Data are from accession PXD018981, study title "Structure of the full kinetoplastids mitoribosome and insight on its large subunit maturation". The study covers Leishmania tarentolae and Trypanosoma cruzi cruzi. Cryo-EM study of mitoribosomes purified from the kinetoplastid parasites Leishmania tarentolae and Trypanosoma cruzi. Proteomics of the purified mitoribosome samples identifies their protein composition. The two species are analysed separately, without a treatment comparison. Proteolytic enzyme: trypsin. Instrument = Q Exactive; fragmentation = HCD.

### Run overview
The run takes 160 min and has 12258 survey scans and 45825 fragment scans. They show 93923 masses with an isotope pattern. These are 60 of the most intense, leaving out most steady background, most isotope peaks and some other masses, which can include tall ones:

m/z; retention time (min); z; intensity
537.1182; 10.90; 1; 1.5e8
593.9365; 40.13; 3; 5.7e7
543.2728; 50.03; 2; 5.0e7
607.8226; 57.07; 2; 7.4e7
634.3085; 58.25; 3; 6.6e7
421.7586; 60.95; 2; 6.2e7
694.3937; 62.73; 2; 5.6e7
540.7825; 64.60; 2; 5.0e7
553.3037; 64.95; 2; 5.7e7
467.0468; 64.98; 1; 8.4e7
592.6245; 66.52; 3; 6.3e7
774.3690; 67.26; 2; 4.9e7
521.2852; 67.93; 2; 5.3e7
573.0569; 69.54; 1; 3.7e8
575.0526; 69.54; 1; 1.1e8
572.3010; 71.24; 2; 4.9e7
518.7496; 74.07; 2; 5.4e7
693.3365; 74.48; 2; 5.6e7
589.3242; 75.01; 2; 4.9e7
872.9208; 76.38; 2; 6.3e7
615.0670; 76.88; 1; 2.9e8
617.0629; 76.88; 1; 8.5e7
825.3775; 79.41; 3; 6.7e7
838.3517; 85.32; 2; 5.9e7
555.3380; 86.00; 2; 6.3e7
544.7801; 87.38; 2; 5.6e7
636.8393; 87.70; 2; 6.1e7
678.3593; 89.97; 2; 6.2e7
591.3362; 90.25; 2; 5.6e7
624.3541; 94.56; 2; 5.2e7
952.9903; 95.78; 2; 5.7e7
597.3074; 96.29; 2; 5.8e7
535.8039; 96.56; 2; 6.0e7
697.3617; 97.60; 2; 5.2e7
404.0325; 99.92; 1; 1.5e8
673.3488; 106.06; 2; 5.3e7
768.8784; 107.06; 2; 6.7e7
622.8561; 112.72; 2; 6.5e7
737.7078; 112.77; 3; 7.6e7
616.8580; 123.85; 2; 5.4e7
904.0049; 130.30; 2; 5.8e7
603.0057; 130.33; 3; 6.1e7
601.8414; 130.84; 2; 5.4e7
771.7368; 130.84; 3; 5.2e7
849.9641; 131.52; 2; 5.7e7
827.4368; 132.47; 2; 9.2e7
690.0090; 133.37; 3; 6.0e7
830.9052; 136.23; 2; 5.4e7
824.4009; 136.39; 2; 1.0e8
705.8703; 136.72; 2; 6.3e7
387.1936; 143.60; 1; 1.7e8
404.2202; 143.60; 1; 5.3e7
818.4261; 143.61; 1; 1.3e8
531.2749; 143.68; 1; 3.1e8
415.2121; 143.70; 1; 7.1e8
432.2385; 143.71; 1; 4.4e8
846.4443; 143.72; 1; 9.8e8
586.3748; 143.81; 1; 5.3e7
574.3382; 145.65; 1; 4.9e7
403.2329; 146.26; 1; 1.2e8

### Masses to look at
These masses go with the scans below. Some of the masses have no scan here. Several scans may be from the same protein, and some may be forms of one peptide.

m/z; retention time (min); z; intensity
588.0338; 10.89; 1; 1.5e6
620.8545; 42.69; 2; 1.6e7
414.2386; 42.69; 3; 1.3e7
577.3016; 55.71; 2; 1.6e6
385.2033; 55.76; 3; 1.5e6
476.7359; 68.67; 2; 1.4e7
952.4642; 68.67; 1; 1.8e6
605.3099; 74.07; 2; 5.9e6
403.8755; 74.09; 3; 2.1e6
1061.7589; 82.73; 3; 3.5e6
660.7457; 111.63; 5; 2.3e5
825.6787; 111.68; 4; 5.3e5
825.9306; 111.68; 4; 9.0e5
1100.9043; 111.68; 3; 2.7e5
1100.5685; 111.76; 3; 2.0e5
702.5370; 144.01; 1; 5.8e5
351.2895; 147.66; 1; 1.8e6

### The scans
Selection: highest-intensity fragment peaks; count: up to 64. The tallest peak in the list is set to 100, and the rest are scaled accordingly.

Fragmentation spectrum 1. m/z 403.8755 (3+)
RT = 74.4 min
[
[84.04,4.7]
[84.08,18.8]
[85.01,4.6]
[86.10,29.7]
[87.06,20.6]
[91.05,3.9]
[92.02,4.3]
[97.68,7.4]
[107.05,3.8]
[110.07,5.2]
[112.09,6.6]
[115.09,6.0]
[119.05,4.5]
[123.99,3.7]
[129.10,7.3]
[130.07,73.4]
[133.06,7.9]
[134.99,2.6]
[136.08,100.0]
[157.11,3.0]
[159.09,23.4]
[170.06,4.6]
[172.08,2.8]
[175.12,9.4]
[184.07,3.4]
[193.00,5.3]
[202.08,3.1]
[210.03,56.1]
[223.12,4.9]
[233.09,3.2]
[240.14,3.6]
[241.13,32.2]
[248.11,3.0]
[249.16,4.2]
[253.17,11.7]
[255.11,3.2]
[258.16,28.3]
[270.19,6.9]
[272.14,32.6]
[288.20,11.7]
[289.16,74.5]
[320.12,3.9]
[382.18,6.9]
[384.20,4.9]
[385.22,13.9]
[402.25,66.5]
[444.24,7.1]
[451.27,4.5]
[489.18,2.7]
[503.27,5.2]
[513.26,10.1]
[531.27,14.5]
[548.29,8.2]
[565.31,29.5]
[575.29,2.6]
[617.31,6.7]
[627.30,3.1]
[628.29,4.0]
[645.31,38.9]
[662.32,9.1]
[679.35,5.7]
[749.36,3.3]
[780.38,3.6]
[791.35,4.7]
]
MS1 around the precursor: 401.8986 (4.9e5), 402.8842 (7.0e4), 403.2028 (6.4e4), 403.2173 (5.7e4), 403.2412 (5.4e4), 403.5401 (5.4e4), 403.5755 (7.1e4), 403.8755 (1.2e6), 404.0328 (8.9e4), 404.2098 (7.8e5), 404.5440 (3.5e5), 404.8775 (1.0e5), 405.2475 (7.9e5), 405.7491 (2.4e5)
Ranking:
* TRWSNYLRN, probability 0.99
Ions assigned:
[
[84.04,4.7] unassigned
[84.08,18.8] unassigned
[85.01,4.6] unassigned
[86.10,29.7] Imm-L/I
[87.06,20.6] Imm-N
[91.05,3.9] unassigned
[92.02,4.3] unassigned
[97.68,7.4] unassigned
[107.05,3.8] unassigned
[110.07,5.2] unassigned
[112.09,6.6] Imm-R-NH3
[115.09,6.0] unassigned
[119.05,4.5] unassigned
[123.99,3.7] unassigned
[129.10,7.3] unassigned
[130.07,73.4] unassigned
[133.06,7.9] y(1)
[134.99,2.6] unassigned
[136.08,100.0] Imm-Y
[157.11,3.0] unassigned
[159.09,23.4] Imm-W
[170.06,4.6] unassigned
[172.08,2.8] unassigned
[175.12,9.4] unassigned
[184.07,3.4] unassigned
[193.00,5.3] unassigned
[202.08,3.1] internal SN
[210.03,56.1] unassigned
[223.12,4.9] unassigned
[233.09,3.2] unassigned
[240.14,3.6] b(2)-H2O
[241.13,32.2] b(2)-NH3
[248.11,3.0] unassigned
[249.16,4.2] unassigned
[253.17,11.7] unassigned
[255.11,3.2] unassigned
[258.16,28.3] b(2)
[270.19,6.9] internal LR
[272.14,32.6] y(2)-NH3
[288.20,11.7] unassigned
[289.16,74.5] y(2)
[320.12,3.9] unassigned
[382.18,6.9] unassigned
[384.20,4.9] unassigned
[385.22,13.9] y(3)-NH3
[402.25,66.5] y(3)
[444.24,7.1] b(3)
[451.27,4.5] unassigned
[489.18,2.7] unassigned
[503.27,5.2] a(4)
[513.26,10.1] b(4)-H2O
[531.27,14.5] b(4)
[548.29,8.2] y(4)-NH3
[565.31,29.5] y(4)
[575.29,2.6] unassigned
[617.31,6.7] a(5)
[627.30,3.1] b(5)-H2O
[628.29,4.0] b(5)-NH3
[645.31,38.9] b(5)
[662.32,9.1] y(5)-NH3
[679.35,5.7] y(5)
[749.36,3.3] y(6)-NH3
[780.38,3.6] unassigned
[791.35,4.7] b(6)-NH3
]

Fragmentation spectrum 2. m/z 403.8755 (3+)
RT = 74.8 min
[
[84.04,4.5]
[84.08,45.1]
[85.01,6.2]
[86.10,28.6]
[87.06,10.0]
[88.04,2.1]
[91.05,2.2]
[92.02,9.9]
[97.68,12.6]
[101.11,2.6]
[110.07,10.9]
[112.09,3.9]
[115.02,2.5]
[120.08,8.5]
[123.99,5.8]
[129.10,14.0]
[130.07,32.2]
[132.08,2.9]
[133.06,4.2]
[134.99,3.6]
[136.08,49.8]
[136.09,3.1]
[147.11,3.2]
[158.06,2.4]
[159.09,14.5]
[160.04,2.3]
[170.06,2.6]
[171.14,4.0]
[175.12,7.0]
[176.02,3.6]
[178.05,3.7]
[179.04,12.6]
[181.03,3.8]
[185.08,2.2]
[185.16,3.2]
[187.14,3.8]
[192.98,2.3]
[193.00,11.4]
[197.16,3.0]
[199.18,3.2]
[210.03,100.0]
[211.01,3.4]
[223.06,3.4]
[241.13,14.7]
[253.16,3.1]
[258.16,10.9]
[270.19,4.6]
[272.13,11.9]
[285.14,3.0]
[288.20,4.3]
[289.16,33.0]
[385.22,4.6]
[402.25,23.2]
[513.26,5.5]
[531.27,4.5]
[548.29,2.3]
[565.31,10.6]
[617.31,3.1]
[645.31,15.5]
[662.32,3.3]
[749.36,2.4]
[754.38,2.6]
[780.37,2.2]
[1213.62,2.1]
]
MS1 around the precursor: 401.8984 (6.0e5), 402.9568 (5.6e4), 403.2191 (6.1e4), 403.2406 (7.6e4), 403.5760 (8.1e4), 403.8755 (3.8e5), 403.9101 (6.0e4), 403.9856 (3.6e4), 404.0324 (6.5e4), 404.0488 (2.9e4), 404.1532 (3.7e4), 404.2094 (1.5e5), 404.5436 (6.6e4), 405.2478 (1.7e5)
Same precursor as scan 1 and at about the same time. Shared peaks include that scan's b(2), b(4), b(5), y(1), y(2), y(3) and y(4).
Ranking:
* TRWSNYLRN, probability 0.99
Ions assigned:
[
[84.04,4.5] unassigned
[84.08,45.1] unassigned
[85.01,6.2] unassigned
[86.10,28.6] Imm-L/I
[87.06,10.0] Imm-N
[88.04,2.1] unassigned
[91.05,2.2] unassigned
[92.02,9.9] unassigned
[97.68,12.6] unassigned
[101.11,2.6] unassigned
[110.07,10.9] unassigned
[112.09,3.9] Imm-R-NH3
[115.02,2.5] unassigned
[120.08,8.5] unassigned
[123.99,5.8] unassigned
[129.10,14.0] unassigned
[130.07,32.2] unassigned
[132.08,2.9] unassigned
[133.06,4.2] y(1)
[134.99,3.6] unassigned
[136.08,49.8] Imm-Y
[136.09,3.1] unassigned
[147.11,3.2] unassigned
[158.06,2.4] unassigned
[159.09,14.5] Imm-W
[160.04,2.3] unassigned
[170.06,2.6] unassigned
[171.14,4.0] unassigned
[175.12,7.0] unassigned
[176.02,3.6] unassigned
[178.05,3.7] unassigned
[179.04,12.6] unassigned
[181.03,3.8] unassigned
[185.08,2.2] unassigned
[185.16,3.2] unassigned
[187.14,3.8] unassigned
[192.98,2.3] unassigned
[193.00,11.4] unassigned
[197.16,3.0] unassigned
[199.18,3.2] unassigned
[210.03,100.0] unassigned
[211.01,3.4] unassigned
[223.06,3.4] unassigned
[241.13,14.7] b(2)-NH3
[253.16,3.1] unassigned
[258.16,10.9] b(2)
[270.19,4.6] unassigned
[272.13,11.9] y(2)-NH3
[285.14,3.0] unassigned
[288.20,4.3] unassigned
[289.16,33.0] y(2)
[385.22,4.6] y(3)-NH3
[402.25,23.2] y(3)
[513.26,5.5] b(4)-H2O
[531.27,4.5] b(4)
[548.29,2.3] y(4)-NH3
[565.31,10.6] y(4)
[617.31,3.1] a(5)
[645.31,15.5] b(5)
[662.32,3.3] y(5)-NH3
[749.36,2.4] y(6)-NH3
[754.38,2.6] unassigned
[780.37,2.2] unassigned
[1213.62,2.1] unassigned
]

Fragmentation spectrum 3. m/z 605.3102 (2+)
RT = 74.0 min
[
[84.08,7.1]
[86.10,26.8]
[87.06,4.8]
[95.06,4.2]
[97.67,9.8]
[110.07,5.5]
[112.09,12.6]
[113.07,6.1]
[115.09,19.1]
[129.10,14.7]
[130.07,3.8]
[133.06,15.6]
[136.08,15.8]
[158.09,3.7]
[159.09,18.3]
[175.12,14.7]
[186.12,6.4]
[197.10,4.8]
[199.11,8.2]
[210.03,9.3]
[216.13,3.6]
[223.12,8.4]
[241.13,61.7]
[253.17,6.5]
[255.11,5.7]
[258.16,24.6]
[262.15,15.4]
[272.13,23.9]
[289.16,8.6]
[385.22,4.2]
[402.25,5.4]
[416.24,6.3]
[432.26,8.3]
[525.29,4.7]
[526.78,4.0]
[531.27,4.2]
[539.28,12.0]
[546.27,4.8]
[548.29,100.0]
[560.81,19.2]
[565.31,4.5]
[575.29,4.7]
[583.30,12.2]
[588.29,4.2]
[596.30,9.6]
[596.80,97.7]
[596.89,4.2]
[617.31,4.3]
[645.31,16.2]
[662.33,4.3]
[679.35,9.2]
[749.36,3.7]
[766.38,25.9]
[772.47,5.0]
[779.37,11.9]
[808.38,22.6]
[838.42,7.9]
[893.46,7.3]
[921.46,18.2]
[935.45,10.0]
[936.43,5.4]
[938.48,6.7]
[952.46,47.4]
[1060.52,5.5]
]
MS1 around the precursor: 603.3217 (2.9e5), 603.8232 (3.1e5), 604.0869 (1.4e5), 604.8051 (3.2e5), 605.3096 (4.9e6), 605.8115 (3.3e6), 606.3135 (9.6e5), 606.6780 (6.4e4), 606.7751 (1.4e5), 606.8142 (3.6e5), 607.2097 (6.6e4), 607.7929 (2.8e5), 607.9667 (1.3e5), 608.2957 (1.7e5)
The same neutral mass as scan 1, in a different charge state and at about the same time. Recurring here: scan 1's b(2), b(4), b(5), y(1), y(2), y(3), y(4) and y(5).
Ranking:
* TRWSNYLRN, probability 0.99
Ions assigned:
[
[84.08,7.1] unassigned
[86.10,26.8] Imm-L/I
[87.06,4.8] Imm-N
[95.06,4.2] unassigned
[97.67,9.8] unassigned
[110.07,5.5] unassigned
[112.09,12.6] Imm-R-NH3
[113.07,6.1] unassigned
[115.09,19.1] unassigned
[129.10,14.7] unassigned
[130.07,3.8] unassigned
[133.06,15.6] y(1)
[136.08,15.8] Imm-Y
[158.09,3.7] unassigned
[159.09,18.3] Imm-W
[175.12,14.7] unassigned
[186.12,6.4] unassigned
[197.10,4.8] unassigned
[199.11,8.2] unassigned
[210.03,9.3] unassigned
[216.13,3.6] unassigned
[223.12,8.4] unassigned
[241.13,61.7] b(2)-NH3
[253.17,6.5] unassigned
[255.11,5.7] unassigned
[258.16,24.6] b(2)
[262.15,15.4] unassigned
[272.13,23.9] y(2)-NH3
[289.16,8.6] y(2)
[385.22,4.2] y(3)-NH3
[402.25,5.4] y(3)
[416.24,6.3] a(3)
[432.26,8.3] unassigned
[525.29,4.7] unassigned
[526.78,4.0] unassigned
[531.27,4.2] b(4)
[539.28,12.0] b(8)++
[546.27,4.8] y(8)-NH3++
[548.29,100.0] unassigned
[560.81,19.2] unassigned
[565.31,4.5] y(4)
[575.29,4.7] unassigned
[583.30,12.2] unassigned
[588.29,4.2] unassigned
[596.30,9.6] precursor-H2O++
[596.80,97.7] precursor-NH3++
[596.89,4.2] unassigned
[617.31,4.3] a(5)
[645.31,16.2] b(5)
[662.33,4.3] y(5)-NH3
[679.35,9.2] y(5)
[749.36,3.7] y(6)-NH3
[766.38,25.9] y(6)
[772.47,5.0] unassigned
[779.37,11.9] unassigned
[808.38,22.6] b(6)
[838.42,7.9] unassigned
[893.46,7.3] a(7)
[921.46,18.2] b(7)
[935.45,10.0] unassigned
[936.43,5.4] unassigned
[938.48,6.7] unassigned
[952.46,47.4] y(7)
[1060.52,5.5] b(8)-NH3
]

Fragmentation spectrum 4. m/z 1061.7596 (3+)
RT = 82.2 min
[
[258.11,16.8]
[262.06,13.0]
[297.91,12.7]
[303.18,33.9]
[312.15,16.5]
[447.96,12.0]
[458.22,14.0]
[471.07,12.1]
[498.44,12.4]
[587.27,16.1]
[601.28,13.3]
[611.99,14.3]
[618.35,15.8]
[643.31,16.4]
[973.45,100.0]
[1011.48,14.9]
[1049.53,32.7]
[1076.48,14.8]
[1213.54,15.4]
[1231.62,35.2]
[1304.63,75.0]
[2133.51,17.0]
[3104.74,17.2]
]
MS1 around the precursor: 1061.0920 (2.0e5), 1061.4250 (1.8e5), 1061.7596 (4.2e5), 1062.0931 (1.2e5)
Ranking: none found

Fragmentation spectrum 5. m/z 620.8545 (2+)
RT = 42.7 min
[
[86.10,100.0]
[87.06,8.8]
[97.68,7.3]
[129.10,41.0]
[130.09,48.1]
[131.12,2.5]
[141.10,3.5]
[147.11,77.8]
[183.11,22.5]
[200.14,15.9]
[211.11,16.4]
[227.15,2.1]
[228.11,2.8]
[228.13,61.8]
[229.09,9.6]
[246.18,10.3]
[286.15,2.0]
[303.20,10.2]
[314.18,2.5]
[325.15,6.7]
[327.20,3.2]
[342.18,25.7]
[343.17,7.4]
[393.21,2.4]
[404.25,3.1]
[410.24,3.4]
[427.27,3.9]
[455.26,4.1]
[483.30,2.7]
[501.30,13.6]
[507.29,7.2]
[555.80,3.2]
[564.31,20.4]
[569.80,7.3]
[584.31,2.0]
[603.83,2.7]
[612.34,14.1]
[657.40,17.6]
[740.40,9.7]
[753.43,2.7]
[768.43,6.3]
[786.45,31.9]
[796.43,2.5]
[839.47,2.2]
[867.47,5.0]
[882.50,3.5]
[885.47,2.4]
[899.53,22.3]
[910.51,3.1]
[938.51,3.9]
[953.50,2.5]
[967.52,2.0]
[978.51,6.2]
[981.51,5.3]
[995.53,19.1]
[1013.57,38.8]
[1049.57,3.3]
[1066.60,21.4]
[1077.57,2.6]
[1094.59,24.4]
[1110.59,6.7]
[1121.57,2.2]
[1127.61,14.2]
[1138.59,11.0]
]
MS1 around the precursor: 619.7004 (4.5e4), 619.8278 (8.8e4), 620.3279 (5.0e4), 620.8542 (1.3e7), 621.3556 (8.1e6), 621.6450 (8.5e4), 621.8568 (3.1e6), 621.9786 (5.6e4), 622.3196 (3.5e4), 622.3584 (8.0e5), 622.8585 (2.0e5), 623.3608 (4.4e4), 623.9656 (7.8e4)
Ranking:
* LNNLERPTGVK, probability 0.99
Ions assigned:
[
[86.10,100.0] Imm-L/I
[87.06,8.8] Imm-N
[97.68,7.3] unassigned
[129.10,41.0] y(1)-H2O
[130.09,48.1] y(1)-NH3
[131.12,2.5] unassigned
[141.10,3.5] unassigned
[147.11,77.8] y(1)
[183.11,22.5] unassigned
[200.14,15.9] a(2)
[211.11,16.4] b(2)-NH3
[227.15,2.1] unassigned
[228.11,2.8] unassigned
[228.13,61.8] b(2)
[229.09,9.6] internal NN
[246.18,10.3] y(2)
[286.15,2.0] internal ER
[303.20,10.2] y(3)
[314.18,2.5] a(3)
[325.15,6.7] b(3)-NH3
[327.20,3.2] unassigned
[342.18,25.7] b(3)
[343.17,7.4] unassigned
[393.21,2.4] unassigned
[404.25,3.1] y(4)
[410.24,3.4] unassigned
[427.27,3.9] a(4)
[455.26,4.1] b(4)
[483.30,2.7] unassigned
[501.30,13.6] y(5)
[507.29,7.2] y(9)++
[555.80,3.2] y(10)-NH3++
[564.31,20.4] y(10)++
[569.80,7.3] unassigned
[584.31,2.0] b(5)
[603.83,2.7] unassigned
[612.34,14.1] precursor-NH3++
[657.40,17.6] y(6)
[740.40,9.7] b(6)
[753.43,2.7] unassigned
[768.43,6.3] y(7)-H2O
[786.45,31.9] y(7)
[796.43,2.5] unassigned
[839.47,2.2] unassigned
[867.47,5.0] unassigned
[882.50,3.5] y(8)-NH3
[885.47,2.4] unassigned
[899.53,22.3] y(8)
[910.51,3.1] a(8)
[938.51,3.9] b(8)
[953.50,2.5] unassigned
[967.52,2.0] unassigned
[978.51,6.2] b(9)-NH3
[981.51,5.3] unassigned
[995.53,19.1] b(9)
[1013.57,38.8] y(9)
[1049.57,3.3] unassigned
[1066.60,21.4] a(10)
[1077.57,2.6] b(10)-NH3
[1094.59,24.4] b(10)
[1110.59,6.7] y(10)-NH3
[1121.57,2.2] unassigned
[1127.61,14.2] y(10)
[1138.59,11.0] unassigned
]

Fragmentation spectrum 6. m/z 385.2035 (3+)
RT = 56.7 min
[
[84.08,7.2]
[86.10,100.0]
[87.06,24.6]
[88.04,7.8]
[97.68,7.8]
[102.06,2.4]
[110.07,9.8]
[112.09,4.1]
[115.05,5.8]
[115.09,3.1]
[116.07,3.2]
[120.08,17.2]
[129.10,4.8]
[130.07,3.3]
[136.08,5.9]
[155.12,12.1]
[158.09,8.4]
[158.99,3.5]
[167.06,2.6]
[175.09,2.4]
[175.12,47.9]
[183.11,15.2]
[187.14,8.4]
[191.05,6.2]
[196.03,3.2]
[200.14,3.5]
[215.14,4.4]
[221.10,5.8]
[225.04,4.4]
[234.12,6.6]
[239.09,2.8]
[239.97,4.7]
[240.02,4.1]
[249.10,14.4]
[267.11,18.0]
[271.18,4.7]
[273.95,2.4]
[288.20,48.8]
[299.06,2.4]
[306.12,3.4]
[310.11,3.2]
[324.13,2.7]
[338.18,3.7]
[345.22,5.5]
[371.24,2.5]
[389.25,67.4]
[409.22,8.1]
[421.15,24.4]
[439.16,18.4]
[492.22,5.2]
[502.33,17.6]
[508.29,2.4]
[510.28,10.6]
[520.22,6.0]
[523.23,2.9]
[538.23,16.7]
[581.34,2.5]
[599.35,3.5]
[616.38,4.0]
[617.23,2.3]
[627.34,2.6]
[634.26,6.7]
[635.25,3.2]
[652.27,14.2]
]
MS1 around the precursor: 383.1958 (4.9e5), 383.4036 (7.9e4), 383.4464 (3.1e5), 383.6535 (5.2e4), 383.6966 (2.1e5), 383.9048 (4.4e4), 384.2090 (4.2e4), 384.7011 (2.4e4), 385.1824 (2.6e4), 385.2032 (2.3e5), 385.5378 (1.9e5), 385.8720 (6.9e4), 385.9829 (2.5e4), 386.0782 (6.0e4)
Ranking:
* EHGDVNITLR, probability 0.99
Ions assigned:
[
[84.08,7.2] unassigned
[86.10,100.0] Imm-L/I
[87.06,24.6] Imm-N
[88.04,7.8] Imm-D
[97.68,7.8] unassigned
[102.06,2.4] a(1)
[110.07,9.8] Imm-H
[112.09,4.1] Imm-R-NH3
[115.05,5.8] unassigned
[115.09,3.1] unassigned
[116.07,3.2] unassigned
[120.08,17.2] unassigned
[129.10,4.8] unassigned
[130.07,3.3] unassigned
[136.08,5.9] unassigned
[155.12,12.1] unassigned
[158.09,8.4] y(1)-NH3
[158.99,3.5] unassigned
[167.06,2.6] unassigned
[175.09,2.4] unassigned
[175.12,47.9] y(1)
[183.11,15.2] unassigned
[187.14,8.4] internal IT-CO
[191.05,6.2] unassigned
[196.03,3.2] unassigned
[200.14,3.5] unassigned
[215.14,4.4] internal IT
[221.10,5.8] unassigned
[225.04,4.4] unassigned
[234.12,6.6] unassigned
[239.09,2.8] unassigned
[239.97,4.7] unassigned
[240.02,4.1] unassigned
[249.10,14.4] b(2)-H2O
[267.11,18.0] b(2)
[271.18,4.7] y(2)-NH3
[273.95,2.4] unassigned
[288.20,48.8] y(2)
[299.06,2.4] unassigned
[306.12,3.4] b(3)-H2O
[310.11,3.2] internal HGD
[324.13,2.7] b(3)
[338.18,3.7] unassigned
[345.22,5.5] unassigned
[371.24,2.5] y(3)-H2O
[389.25,67.4] y(3)
[409.22,8.1] unassigned
[421.15,24.4] b(4)-H2O
[439.16,18.4] b(4)
[492.22,5.2] unassigned
[502.33,17.6] y(4)
[508.29,2.4] unassigned
[510.28,10.6] unassigned
[520.22,6.0] b(5)-H2O
[523.23,2.9] unassigned
[538.23,16.7] b(5)
[581.34,2.5] unassigned
[599.35,3.5] y(5)-NH3
[616.38,4.0] y(5)
[617.23,2.3] unassigned
[627.34,2.6] unassigned
[634.26,6.7] b(6)-H2O
[635.25,3.2] unassigned
[652.27,14.2] b(6)
]

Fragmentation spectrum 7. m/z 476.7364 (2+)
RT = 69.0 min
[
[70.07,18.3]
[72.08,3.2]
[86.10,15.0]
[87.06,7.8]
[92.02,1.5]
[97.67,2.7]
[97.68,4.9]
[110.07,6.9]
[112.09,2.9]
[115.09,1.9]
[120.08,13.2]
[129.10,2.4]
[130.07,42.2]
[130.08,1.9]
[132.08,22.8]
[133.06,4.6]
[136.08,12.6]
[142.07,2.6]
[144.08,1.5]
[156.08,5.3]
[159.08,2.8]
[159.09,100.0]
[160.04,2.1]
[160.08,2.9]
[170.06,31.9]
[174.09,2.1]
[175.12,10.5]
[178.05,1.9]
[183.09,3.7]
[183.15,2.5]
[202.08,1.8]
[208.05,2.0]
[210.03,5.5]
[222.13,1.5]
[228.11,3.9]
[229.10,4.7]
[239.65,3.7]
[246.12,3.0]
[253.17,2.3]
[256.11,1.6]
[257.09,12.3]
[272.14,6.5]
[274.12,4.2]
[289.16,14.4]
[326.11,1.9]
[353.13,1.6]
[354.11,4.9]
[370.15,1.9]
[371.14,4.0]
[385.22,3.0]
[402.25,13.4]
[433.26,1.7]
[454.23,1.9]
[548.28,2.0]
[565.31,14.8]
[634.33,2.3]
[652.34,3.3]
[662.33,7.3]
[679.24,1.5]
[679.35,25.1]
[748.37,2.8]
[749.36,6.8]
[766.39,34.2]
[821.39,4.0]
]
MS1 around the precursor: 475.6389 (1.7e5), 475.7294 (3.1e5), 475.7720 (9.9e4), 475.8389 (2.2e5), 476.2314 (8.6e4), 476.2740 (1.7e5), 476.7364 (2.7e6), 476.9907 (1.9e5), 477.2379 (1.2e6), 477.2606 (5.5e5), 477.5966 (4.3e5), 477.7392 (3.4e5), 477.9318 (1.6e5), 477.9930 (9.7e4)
Compared with scan 1, this peptide measures about 257.15 Da lighter. Recurring here: that scan's y(1), y(2), y(3), y(4) and y(5). Shifted by that mass: that scan's b(4) to 274.12 (b(2) here).
Ranking:
* WSNYLRN, probability 0.99
Ions assigned:
[
[70.07,18.3] unassigned
[72.08,3.2] unassigned
[86.10,15.0] Imm-L/I
[87.06,7.8] Imm-N
[92.02,1.5] unassigned
[97.67,2.7] unassigned
[97.68,4.9] unassigned
[110.07,6.9] unassigned
[112.09,2.9] Imm-R-NH3
[115.09,1.9] unassigned
[120.08,13.2] unassigned
[129.10,2.4] unassigned
[130.07,42.2] unassigned
[130.08,1.9] unassigned
[132.08,22.8] unassigned
[133.06,4.6] y(1)
[136.08,12.6] Imm-Y
[142.07,2.6] unassigned
[144.08,1.5] unassigned
[156.08,5.3] unassigned
[159.08,2.8] unassigned
[159.09,100.0] Imm-W
[160.04,2.1] unassigned
[160.08,2.9] unassigned
[170.06,31.9] unassigned
[174.09,2.1] unassigned
[175.12,10.5] unassigned
[178.05,1.9] unassigned
[183.09,3.7] unassigned
[183.15,2.5] unassigned
[202.08,1.8] internal SN
[208.05,2.0] unassigned
[210.03,5.5] unassigned
[222.13,1.5] unassigned
[228.11,3.9] unassigned
[229.10,4.7] unassigned
[239.65,3.7] unassigned
[246.12,3.0] a(2)
[253.17,2.3] unassigned
[256.11,1.6] b(2)-H2O
[257.09,12.3] unassigned
[272.14,6.5] y(2)-NH3
[274.12,4.2] b(2)
[289.16,14.4] y(2)
[326.11,1.9] unassigned
[353.13,1.6] unassigned
[354.11,4.9] unassigned
[370.15,1.9] b(3)-H2O
[371.14,4.0] b(3)-NH3
[385.22,3.0] y(3)-NH3
[402.25,13.4] y(3)
[433.26,1.7] internal YLR
[454.23,1.9] unassigned
[548.28,2.0] y(4)-NH3
[565.31,14.8] y(4)
[634.33,2.3] unassigned
[652.34,3.3] unassigned
[662.33,7.3] y(5)-NH3
[679.24,1.5] unassigned
[679.35,25.1] y(5)
[748.37,2.8] y(6)-H2O
[749.36,6.8] y(6)-NH3
[766.39,34.2] y(6)
[821.39,4.0] unassigned
]

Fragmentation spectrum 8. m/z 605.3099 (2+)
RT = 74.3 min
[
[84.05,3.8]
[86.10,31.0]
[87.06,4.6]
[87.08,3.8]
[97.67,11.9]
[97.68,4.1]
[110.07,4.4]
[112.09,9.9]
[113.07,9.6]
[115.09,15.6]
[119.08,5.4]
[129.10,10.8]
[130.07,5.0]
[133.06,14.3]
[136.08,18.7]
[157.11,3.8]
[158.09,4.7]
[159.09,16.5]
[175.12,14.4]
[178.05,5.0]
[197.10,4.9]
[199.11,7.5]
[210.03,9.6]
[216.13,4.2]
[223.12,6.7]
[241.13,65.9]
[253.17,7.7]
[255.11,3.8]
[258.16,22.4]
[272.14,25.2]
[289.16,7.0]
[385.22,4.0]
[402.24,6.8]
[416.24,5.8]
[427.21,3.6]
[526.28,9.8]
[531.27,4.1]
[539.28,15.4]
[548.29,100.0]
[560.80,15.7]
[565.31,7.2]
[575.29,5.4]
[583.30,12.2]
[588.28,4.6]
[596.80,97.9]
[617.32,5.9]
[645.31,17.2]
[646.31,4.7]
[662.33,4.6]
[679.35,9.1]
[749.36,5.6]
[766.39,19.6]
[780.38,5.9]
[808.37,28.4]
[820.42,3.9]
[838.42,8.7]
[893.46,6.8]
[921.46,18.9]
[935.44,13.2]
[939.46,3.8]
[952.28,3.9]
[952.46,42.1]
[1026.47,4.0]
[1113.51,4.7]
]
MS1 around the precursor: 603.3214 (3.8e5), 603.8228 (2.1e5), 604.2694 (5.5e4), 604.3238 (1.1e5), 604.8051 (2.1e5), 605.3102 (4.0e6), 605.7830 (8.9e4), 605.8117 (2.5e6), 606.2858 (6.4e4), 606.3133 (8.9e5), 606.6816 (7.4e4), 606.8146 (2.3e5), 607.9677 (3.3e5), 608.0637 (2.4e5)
Same neutral mass as scan 1, in a different charge state and at about the same time. The peaks in common include scan 1's b(2), b(4), b(5), y(1), y(2), y(3), y(4) and y(5).
Ranking:
* TRWSNYLRN, probability 0.99
Ions assigned:
[
[84.05,3.8] unassigned
[86.10,31.0] Imm-L/I
[87.06,4.6] Imm-N
[87.08,3.8] unassigned
[97.67,11.9] unassigned
[97.68,4.1] unassigned
[110.07,4.4] unassigned
[112.09,9.9] Imm-R-NH3
[113.07,9.6] unassigned
[115.09,15.6] unassigned
[119.08,5.4] unassigned
[129.10,10.8] unassigned
[130.07,5.0] unassigned
[133.06,14.3] y(1)
[136.08,18.7] Imm-Y
[157.11,3.8] unassigned
[158.09,4.7] unassigned
[159.09,16.5] Imm-W
[175.12,14.4] unassigned
[178.05,5.0] unassigned
[197.10,4.9] unassigned
[199.11,7.5] unassigned
[210.03,9.6] unassigned
[216.13,4.2] unassigned
[223.12,6.7] unassigned
[241.13,65.9] b(2)-NH3
[253.17,7.7] unassigned
[255.11,3.8] unassigned
[258.16,22.4] b(2)
[272.14,25.2] y(2)-NH3
[289.16,7.0] y(2)
[385.22,4.0] y(3)-NH3
[402.24,6.8] y(3)
[416.24,5.8] a(3)
[427.21,3.6] b(3)-NH3
[526.28,9.8] unassigned
[531.27,4.1] b(4)
[539.28,15.4] b(8)++
[548.29,100.0] unassigned
[560.80,15.7] unassigned
[565.31,7.2] y(4)
[575.29,5.4] unassigned
[583.30,12.2] unassigned
[588.28,4.6] unassigned
[596.80,97.9] precursor-NH3++
[617.32,5.9] a(5)
[645.31,17.2] b(5)
[646.31,4.7] unassigned
[662.33,4.6] y(5)-NH3
[679.35,9.1] y(5)
[749.36,5.6] y(6)-NH3
[766.39,19.6] y(6)
[780.38,5.9] a(6)
[808.37,28.4] b(6)
[820.42,3.9] unassigned
[838.42,8.7] unassigned
[893.46,6.8] a(7)
[921.46,18.9] b(7)
[935.44,13.2] y(7)-NH3
[939.46,3.8] unassigned
[952.28,3.9] unassigned
[952.46,42.1] y(7)
[1026.47,4.0] unassigned
[1113.51,4.7] unassigned
]

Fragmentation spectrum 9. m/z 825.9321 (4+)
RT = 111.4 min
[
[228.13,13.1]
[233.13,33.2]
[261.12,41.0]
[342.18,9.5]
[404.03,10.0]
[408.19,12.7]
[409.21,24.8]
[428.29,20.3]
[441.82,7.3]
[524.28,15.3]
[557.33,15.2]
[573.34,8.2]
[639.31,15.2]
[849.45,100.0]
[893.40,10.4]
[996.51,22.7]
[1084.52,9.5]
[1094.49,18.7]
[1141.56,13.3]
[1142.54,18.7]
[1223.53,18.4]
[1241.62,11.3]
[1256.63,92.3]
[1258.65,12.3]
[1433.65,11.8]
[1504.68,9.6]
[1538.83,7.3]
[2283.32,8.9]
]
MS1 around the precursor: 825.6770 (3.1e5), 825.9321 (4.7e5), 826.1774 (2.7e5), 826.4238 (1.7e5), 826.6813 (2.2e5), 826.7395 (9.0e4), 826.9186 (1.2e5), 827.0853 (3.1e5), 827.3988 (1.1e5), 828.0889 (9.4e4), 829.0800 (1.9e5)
Ranking:
* LNNLERPTGVKHNQQNTVPYFPLDTFTR as its M+1 isotope, probability 0.85
Ions assigned:
[
[228.13,13.1] b(2)
[233.13,33.2] internal PY-CO
[261.12,41.0] internal PY
[342.18,9.5] b(3)
[404.03,10.0] unassigned
[408.19,12.7] internal PYF
[409.21,24.8] unassigned
[428.29,20.3] unassigned
[441.82,7.3] unassigned
[524.28,15.3] y(4)
[557.33,15.2] unassigned
[573.34,8.2] unassigned
[639.31,15.2] y(5)
[849.45,100.0] y(7)
[893.40,10.4] unassigned
[996.51,22.7] y(8)
[1084.52,9.5] unassigned
[1094.49,18.7] unassigned
[1141.56,13.3] unassigned
[1142.54,18.7] y(9)-NH3
[1223.53,18.4] unassigned
[1241.62,11.3] unassigned
[1256.63,92.3] y(10)
[1258.65,12.3] unassigned
[1433.65,11.8] unassigned
[1504.68,9.6] unassigned
[1538.83,7.3] unassigned
[2283.32,8.9] unassigned
]

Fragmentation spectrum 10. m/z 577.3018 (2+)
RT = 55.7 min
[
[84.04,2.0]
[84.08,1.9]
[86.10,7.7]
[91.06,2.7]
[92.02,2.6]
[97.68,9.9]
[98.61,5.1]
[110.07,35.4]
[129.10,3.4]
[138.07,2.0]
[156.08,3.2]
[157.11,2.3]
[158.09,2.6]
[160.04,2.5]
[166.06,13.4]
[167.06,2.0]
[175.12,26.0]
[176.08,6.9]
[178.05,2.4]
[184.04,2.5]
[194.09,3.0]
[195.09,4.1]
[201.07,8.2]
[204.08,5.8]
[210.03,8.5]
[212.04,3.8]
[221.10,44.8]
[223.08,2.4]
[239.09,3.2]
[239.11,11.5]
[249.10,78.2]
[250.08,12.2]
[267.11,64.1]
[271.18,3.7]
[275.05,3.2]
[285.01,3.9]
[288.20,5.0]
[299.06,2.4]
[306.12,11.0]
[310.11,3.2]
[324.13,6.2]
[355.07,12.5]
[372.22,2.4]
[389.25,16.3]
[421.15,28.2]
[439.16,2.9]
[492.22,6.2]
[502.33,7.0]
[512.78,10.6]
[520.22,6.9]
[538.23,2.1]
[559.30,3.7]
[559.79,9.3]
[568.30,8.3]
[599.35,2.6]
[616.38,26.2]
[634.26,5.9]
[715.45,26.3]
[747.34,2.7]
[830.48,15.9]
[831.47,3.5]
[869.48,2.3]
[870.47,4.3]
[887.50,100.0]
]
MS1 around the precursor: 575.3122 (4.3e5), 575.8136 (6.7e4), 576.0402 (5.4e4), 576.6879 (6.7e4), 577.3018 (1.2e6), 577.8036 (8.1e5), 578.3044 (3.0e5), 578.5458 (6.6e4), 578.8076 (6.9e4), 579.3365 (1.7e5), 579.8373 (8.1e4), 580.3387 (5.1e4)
The same neutral mass as scan 6, in a different charge state. Recurring here: that scan's b(3), b(4), b(5), y(1), y(2), y(3), y(4) and y(5).
Ranking:
* EHGDVNITLR, probability 0.99
Ions assigned:
[
[84.04,2.0] Imm-E-H2O
[84.08,1.9] unassigned
[86.10,7.7] Imm-L/I
[91.06,2.7] unassigned
[92.02,2.6] unassigned
[97.68,9.9] unassigned
[98.61,5.1] unassigned
[110.07,35.4] Imm-H
[129.10,3.4] unassigned
[138.07,2.0] unassigned
[156.08,3.2] unassigned
[157.11,2.3] y(1)-H2O
[158.09,2.6] y(1)-NH3
[160.04,2.5] unassigned
[166.06,13.4] unassigned
[167.06,2.0] unassigned
[175.12,26.0] y(1)
[176.08,6.9] unassigned
[178.05,2.4] unassigned
[184.04,2.5] unassigned
[194.09,3.0] unassigned
[195.09,4.1] internal HG
[201.07,8.2] unassigned
[204.08,5.8] unassigned
[210.03,8.5] unassigned
[212.04,3.8] unassigned
[221.10,44.8] unassigned
[223.08,2.4] unassigned
[239.09,3.2] unassigned
[239.11,11.5] a(2)
[249.10,78.2] b(2)-H2O
[250.08,12.2] unassigned
[267.11,64.1] b(2)
[271.18,3.7] y(2)-NH3
[275.05,3.2] unassigned
[285.01,3.9] unassigned
[288.20,5.0] y(2)
[299.06,2.4] unassigned
[306.12,11.0] b(3)-H2O
[310.11,3.2] internal HGD
[324.13,6.2] b(3)
[355.07,12.5] unassigned
[372.22,2.4] y(3)-NH3
[389.25,16.3] y(3)
[421.15,28.2] b(4)-H2O
[439.16,2.9] b(4)
[492.22,6.2] unassigned
[502.33,7.0] y(4)
[512.78,10.6] y(9)++
[520.22,6.9] b(5)-H2O
[538.23,2.1] b(5)
[559.30,3.7] unassigned
[559.79,9.3] unassigned
[568.30,8.3] precursor-H2O++
[599.35,2.6] y(5)-NH3
[616.38,26.2] y(5)
[634.26,5.9] b(6)-H2O
[715.45,26.3] y(6)
[747.34,2.7] b(7)-H2O
[830.48,15.9] y(7)
[831.47,3.5] unassigned
[869.48,2.3] y(8)-H2O
[870.47,4.3] y(8)-NH3
[887.50,100.0] y(8)
]

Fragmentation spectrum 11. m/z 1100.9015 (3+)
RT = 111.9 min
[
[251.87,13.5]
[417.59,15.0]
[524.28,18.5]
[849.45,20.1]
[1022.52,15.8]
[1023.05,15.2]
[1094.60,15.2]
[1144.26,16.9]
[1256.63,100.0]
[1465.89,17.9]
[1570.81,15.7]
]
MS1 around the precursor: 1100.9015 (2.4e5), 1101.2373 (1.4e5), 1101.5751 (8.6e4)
Ranking:
* LNNLERPTGVKHNQQNTVPYFPLDTFTR as its M+1 isotope, probability 0.50
Ions assigned:
[
[251.87,13.5] unassigned
[417.59,15.0] unassigned
[524.28,18.5] y(4)
[849.45,20.1] y(7)
[1022.52,15.8] b(18)++
[1023.05,15.2] unassigned
[1094.60,15.2] b(10)
[1144.26,16.9] unassigned
[1256.63,100.0] y(10)
[1465.89,17.9] unassigned
[1570.81,15.7] y(13)
]

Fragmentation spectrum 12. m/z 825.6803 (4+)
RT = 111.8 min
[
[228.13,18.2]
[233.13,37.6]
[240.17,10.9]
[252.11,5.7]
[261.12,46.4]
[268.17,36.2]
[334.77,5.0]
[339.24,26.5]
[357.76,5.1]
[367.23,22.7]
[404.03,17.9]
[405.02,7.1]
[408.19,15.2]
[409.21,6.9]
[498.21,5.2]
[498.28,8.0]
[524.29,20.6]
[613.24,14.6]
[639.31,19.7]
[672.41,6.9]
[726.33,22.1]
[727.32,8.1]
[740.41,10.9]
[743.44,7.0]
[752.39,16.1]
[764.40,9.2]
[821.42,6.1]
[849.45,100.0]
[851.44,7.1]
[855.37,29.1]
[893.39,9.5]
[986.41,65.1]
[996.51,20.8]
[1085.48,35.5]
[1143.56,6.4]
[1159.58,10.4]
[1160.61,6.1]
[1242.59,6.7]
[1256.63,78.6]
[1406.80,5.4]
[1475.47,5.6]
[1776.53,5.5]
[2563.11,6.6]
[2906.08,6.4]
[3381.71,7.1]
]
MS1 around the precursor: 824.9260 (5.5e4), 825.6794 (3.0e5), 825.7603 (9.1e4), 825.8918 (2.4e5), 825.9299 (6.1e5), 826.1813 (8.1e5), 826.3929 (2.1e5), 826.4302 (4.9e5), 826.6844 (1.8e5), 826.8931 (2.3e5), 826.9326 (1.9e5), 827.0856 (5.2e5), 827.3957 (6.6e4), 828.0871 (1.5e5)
Ranking:
* LNNLERPTGVKHNQQNTVPYFPLDTFTR, probability 0.90
Ions assigned:
[
[228.13,18.2] b(2)
[233.13,37.6] unassigned
[240.17,10.9] unassigned
[252.11,5.7] unassigned
[261.12,46.4] unassigned
[268.17,36.2] unassigned
[334.77,5.0] unassigned
[339.24,26.5] unassigned
[357.76,5.1] unassigned
[367.23,22.7] unassigned
[404.03,17.9] unassigned
[405.02,7.1] unassigned
[408.19,15.2] internal PYF
[409.21,6.9] unassigned
[498.21,5.2] unassigned
[498.28,8.0] unassigned
[524.29,20.6] y(4)
[613.24,14.6] unassigned
[639.31,19.7] y(5)
[672.41,6.9] unassigned
[726.33,22.1] unassigned
[727.32,8.1] unassigned
[740.41,10.9] b(6)
[743.44,7.0] unassigned
[752.39,16.1] y(6)
[764.40,9.2] unassigned
[821.42,6.1] precursor-NH3++++
[849.45,100.0] y(7)
[851.44,7.1] unassigned
[855.37,29.1] unassigned
[893.39,9.5] unassigned
[986.41,65.1] unassigned
[996.51,20.8] y(8)
[1085.48,35.5] unassigned
[1143.56,6.4] unassigned
[1159.58,10.4] y(9)
[1160.61,6.1] unassigned
[1242.59,6.7] unassigned
[1256.63,78.6] y(10)
[1406.80,5.4] unassigned
[1475.47,5.6] unassigned
[1776.53,5.5] unassigned
[2563.11,6.6] unassigned
[2906.08,6.4] unassigned
[3381.71,7.1] unassigned
]

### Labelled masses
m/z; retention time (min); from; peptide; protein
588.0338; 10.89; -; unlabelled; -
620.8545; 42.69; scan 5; LNNLERPTGVK; Ribosomal protein S6 (A0A640KX95)
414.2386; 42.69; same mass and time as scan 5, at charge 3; LNNLERPTGVK; Ribosomal protein S6 (A0A640KX95)
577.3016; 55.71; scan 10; EHGDVNITLR; Ribosomal protein S6 (A0A640KX95)
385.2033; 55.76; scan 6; EHGDVNITLR; Ribosomal protein S6 (A0A640KX95)
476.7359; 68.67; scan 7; WSNYLRN; Ribosomal protein S6 (A0A640KX95)
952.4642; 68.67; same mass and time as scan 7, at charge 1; WSNYLRN; Ribosomal protein S6 (A0A640KX95)
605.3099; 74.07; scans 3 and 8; TRWSNYLRN; Ribosomal protein S6 (A0A640KX95)
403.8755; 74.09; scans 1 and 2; TRWSNYLRN; Ribosomal protein S6 (A0A640KX95)
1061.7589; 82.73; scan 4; unlabelled; -
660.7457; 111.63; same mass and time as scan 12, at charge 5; LNNLERPTGVKHNQQNTVPYFPLDTFTR; Ribosomal protein S6 (A0A640KX95)
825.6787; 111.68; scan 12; LNNLERPTGVKHNQQNTVPYFPLDTFTR; Ribosomal protein S6 (A0A640KX95)
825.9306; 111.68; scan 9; LNNLERPTGVKHNQQNTVPYFPLDTFTR as its M+1 isotope; Ribosomal protein S6 (A0A640KX95)
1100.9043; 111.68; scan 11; LNNLERPTGVKHNQQNTVPYFPLDTFTR as its M+1 isotope (uncertain); Ribosomal protein S6 (A0A640KX95), if the peptide is right
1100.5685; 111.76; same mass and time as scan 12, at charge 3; LNNLERPTGVKHNQQNTVPYFPLDTFTR; Ribosomal protein S6 (A0A640KX95)
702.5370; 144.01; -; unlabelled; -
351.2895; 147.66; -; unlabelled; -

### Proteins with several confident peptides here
- Scans 1, 2, 3, 5, 6, 7, 8, 9, 10 and 12: 5 peptides of Ribosomal protein S6 (LtaPh_3404400, A0A640KX95). These scans cover residues 85-122 and 151-159 of its 159 residues. Scan 11 may belong here too.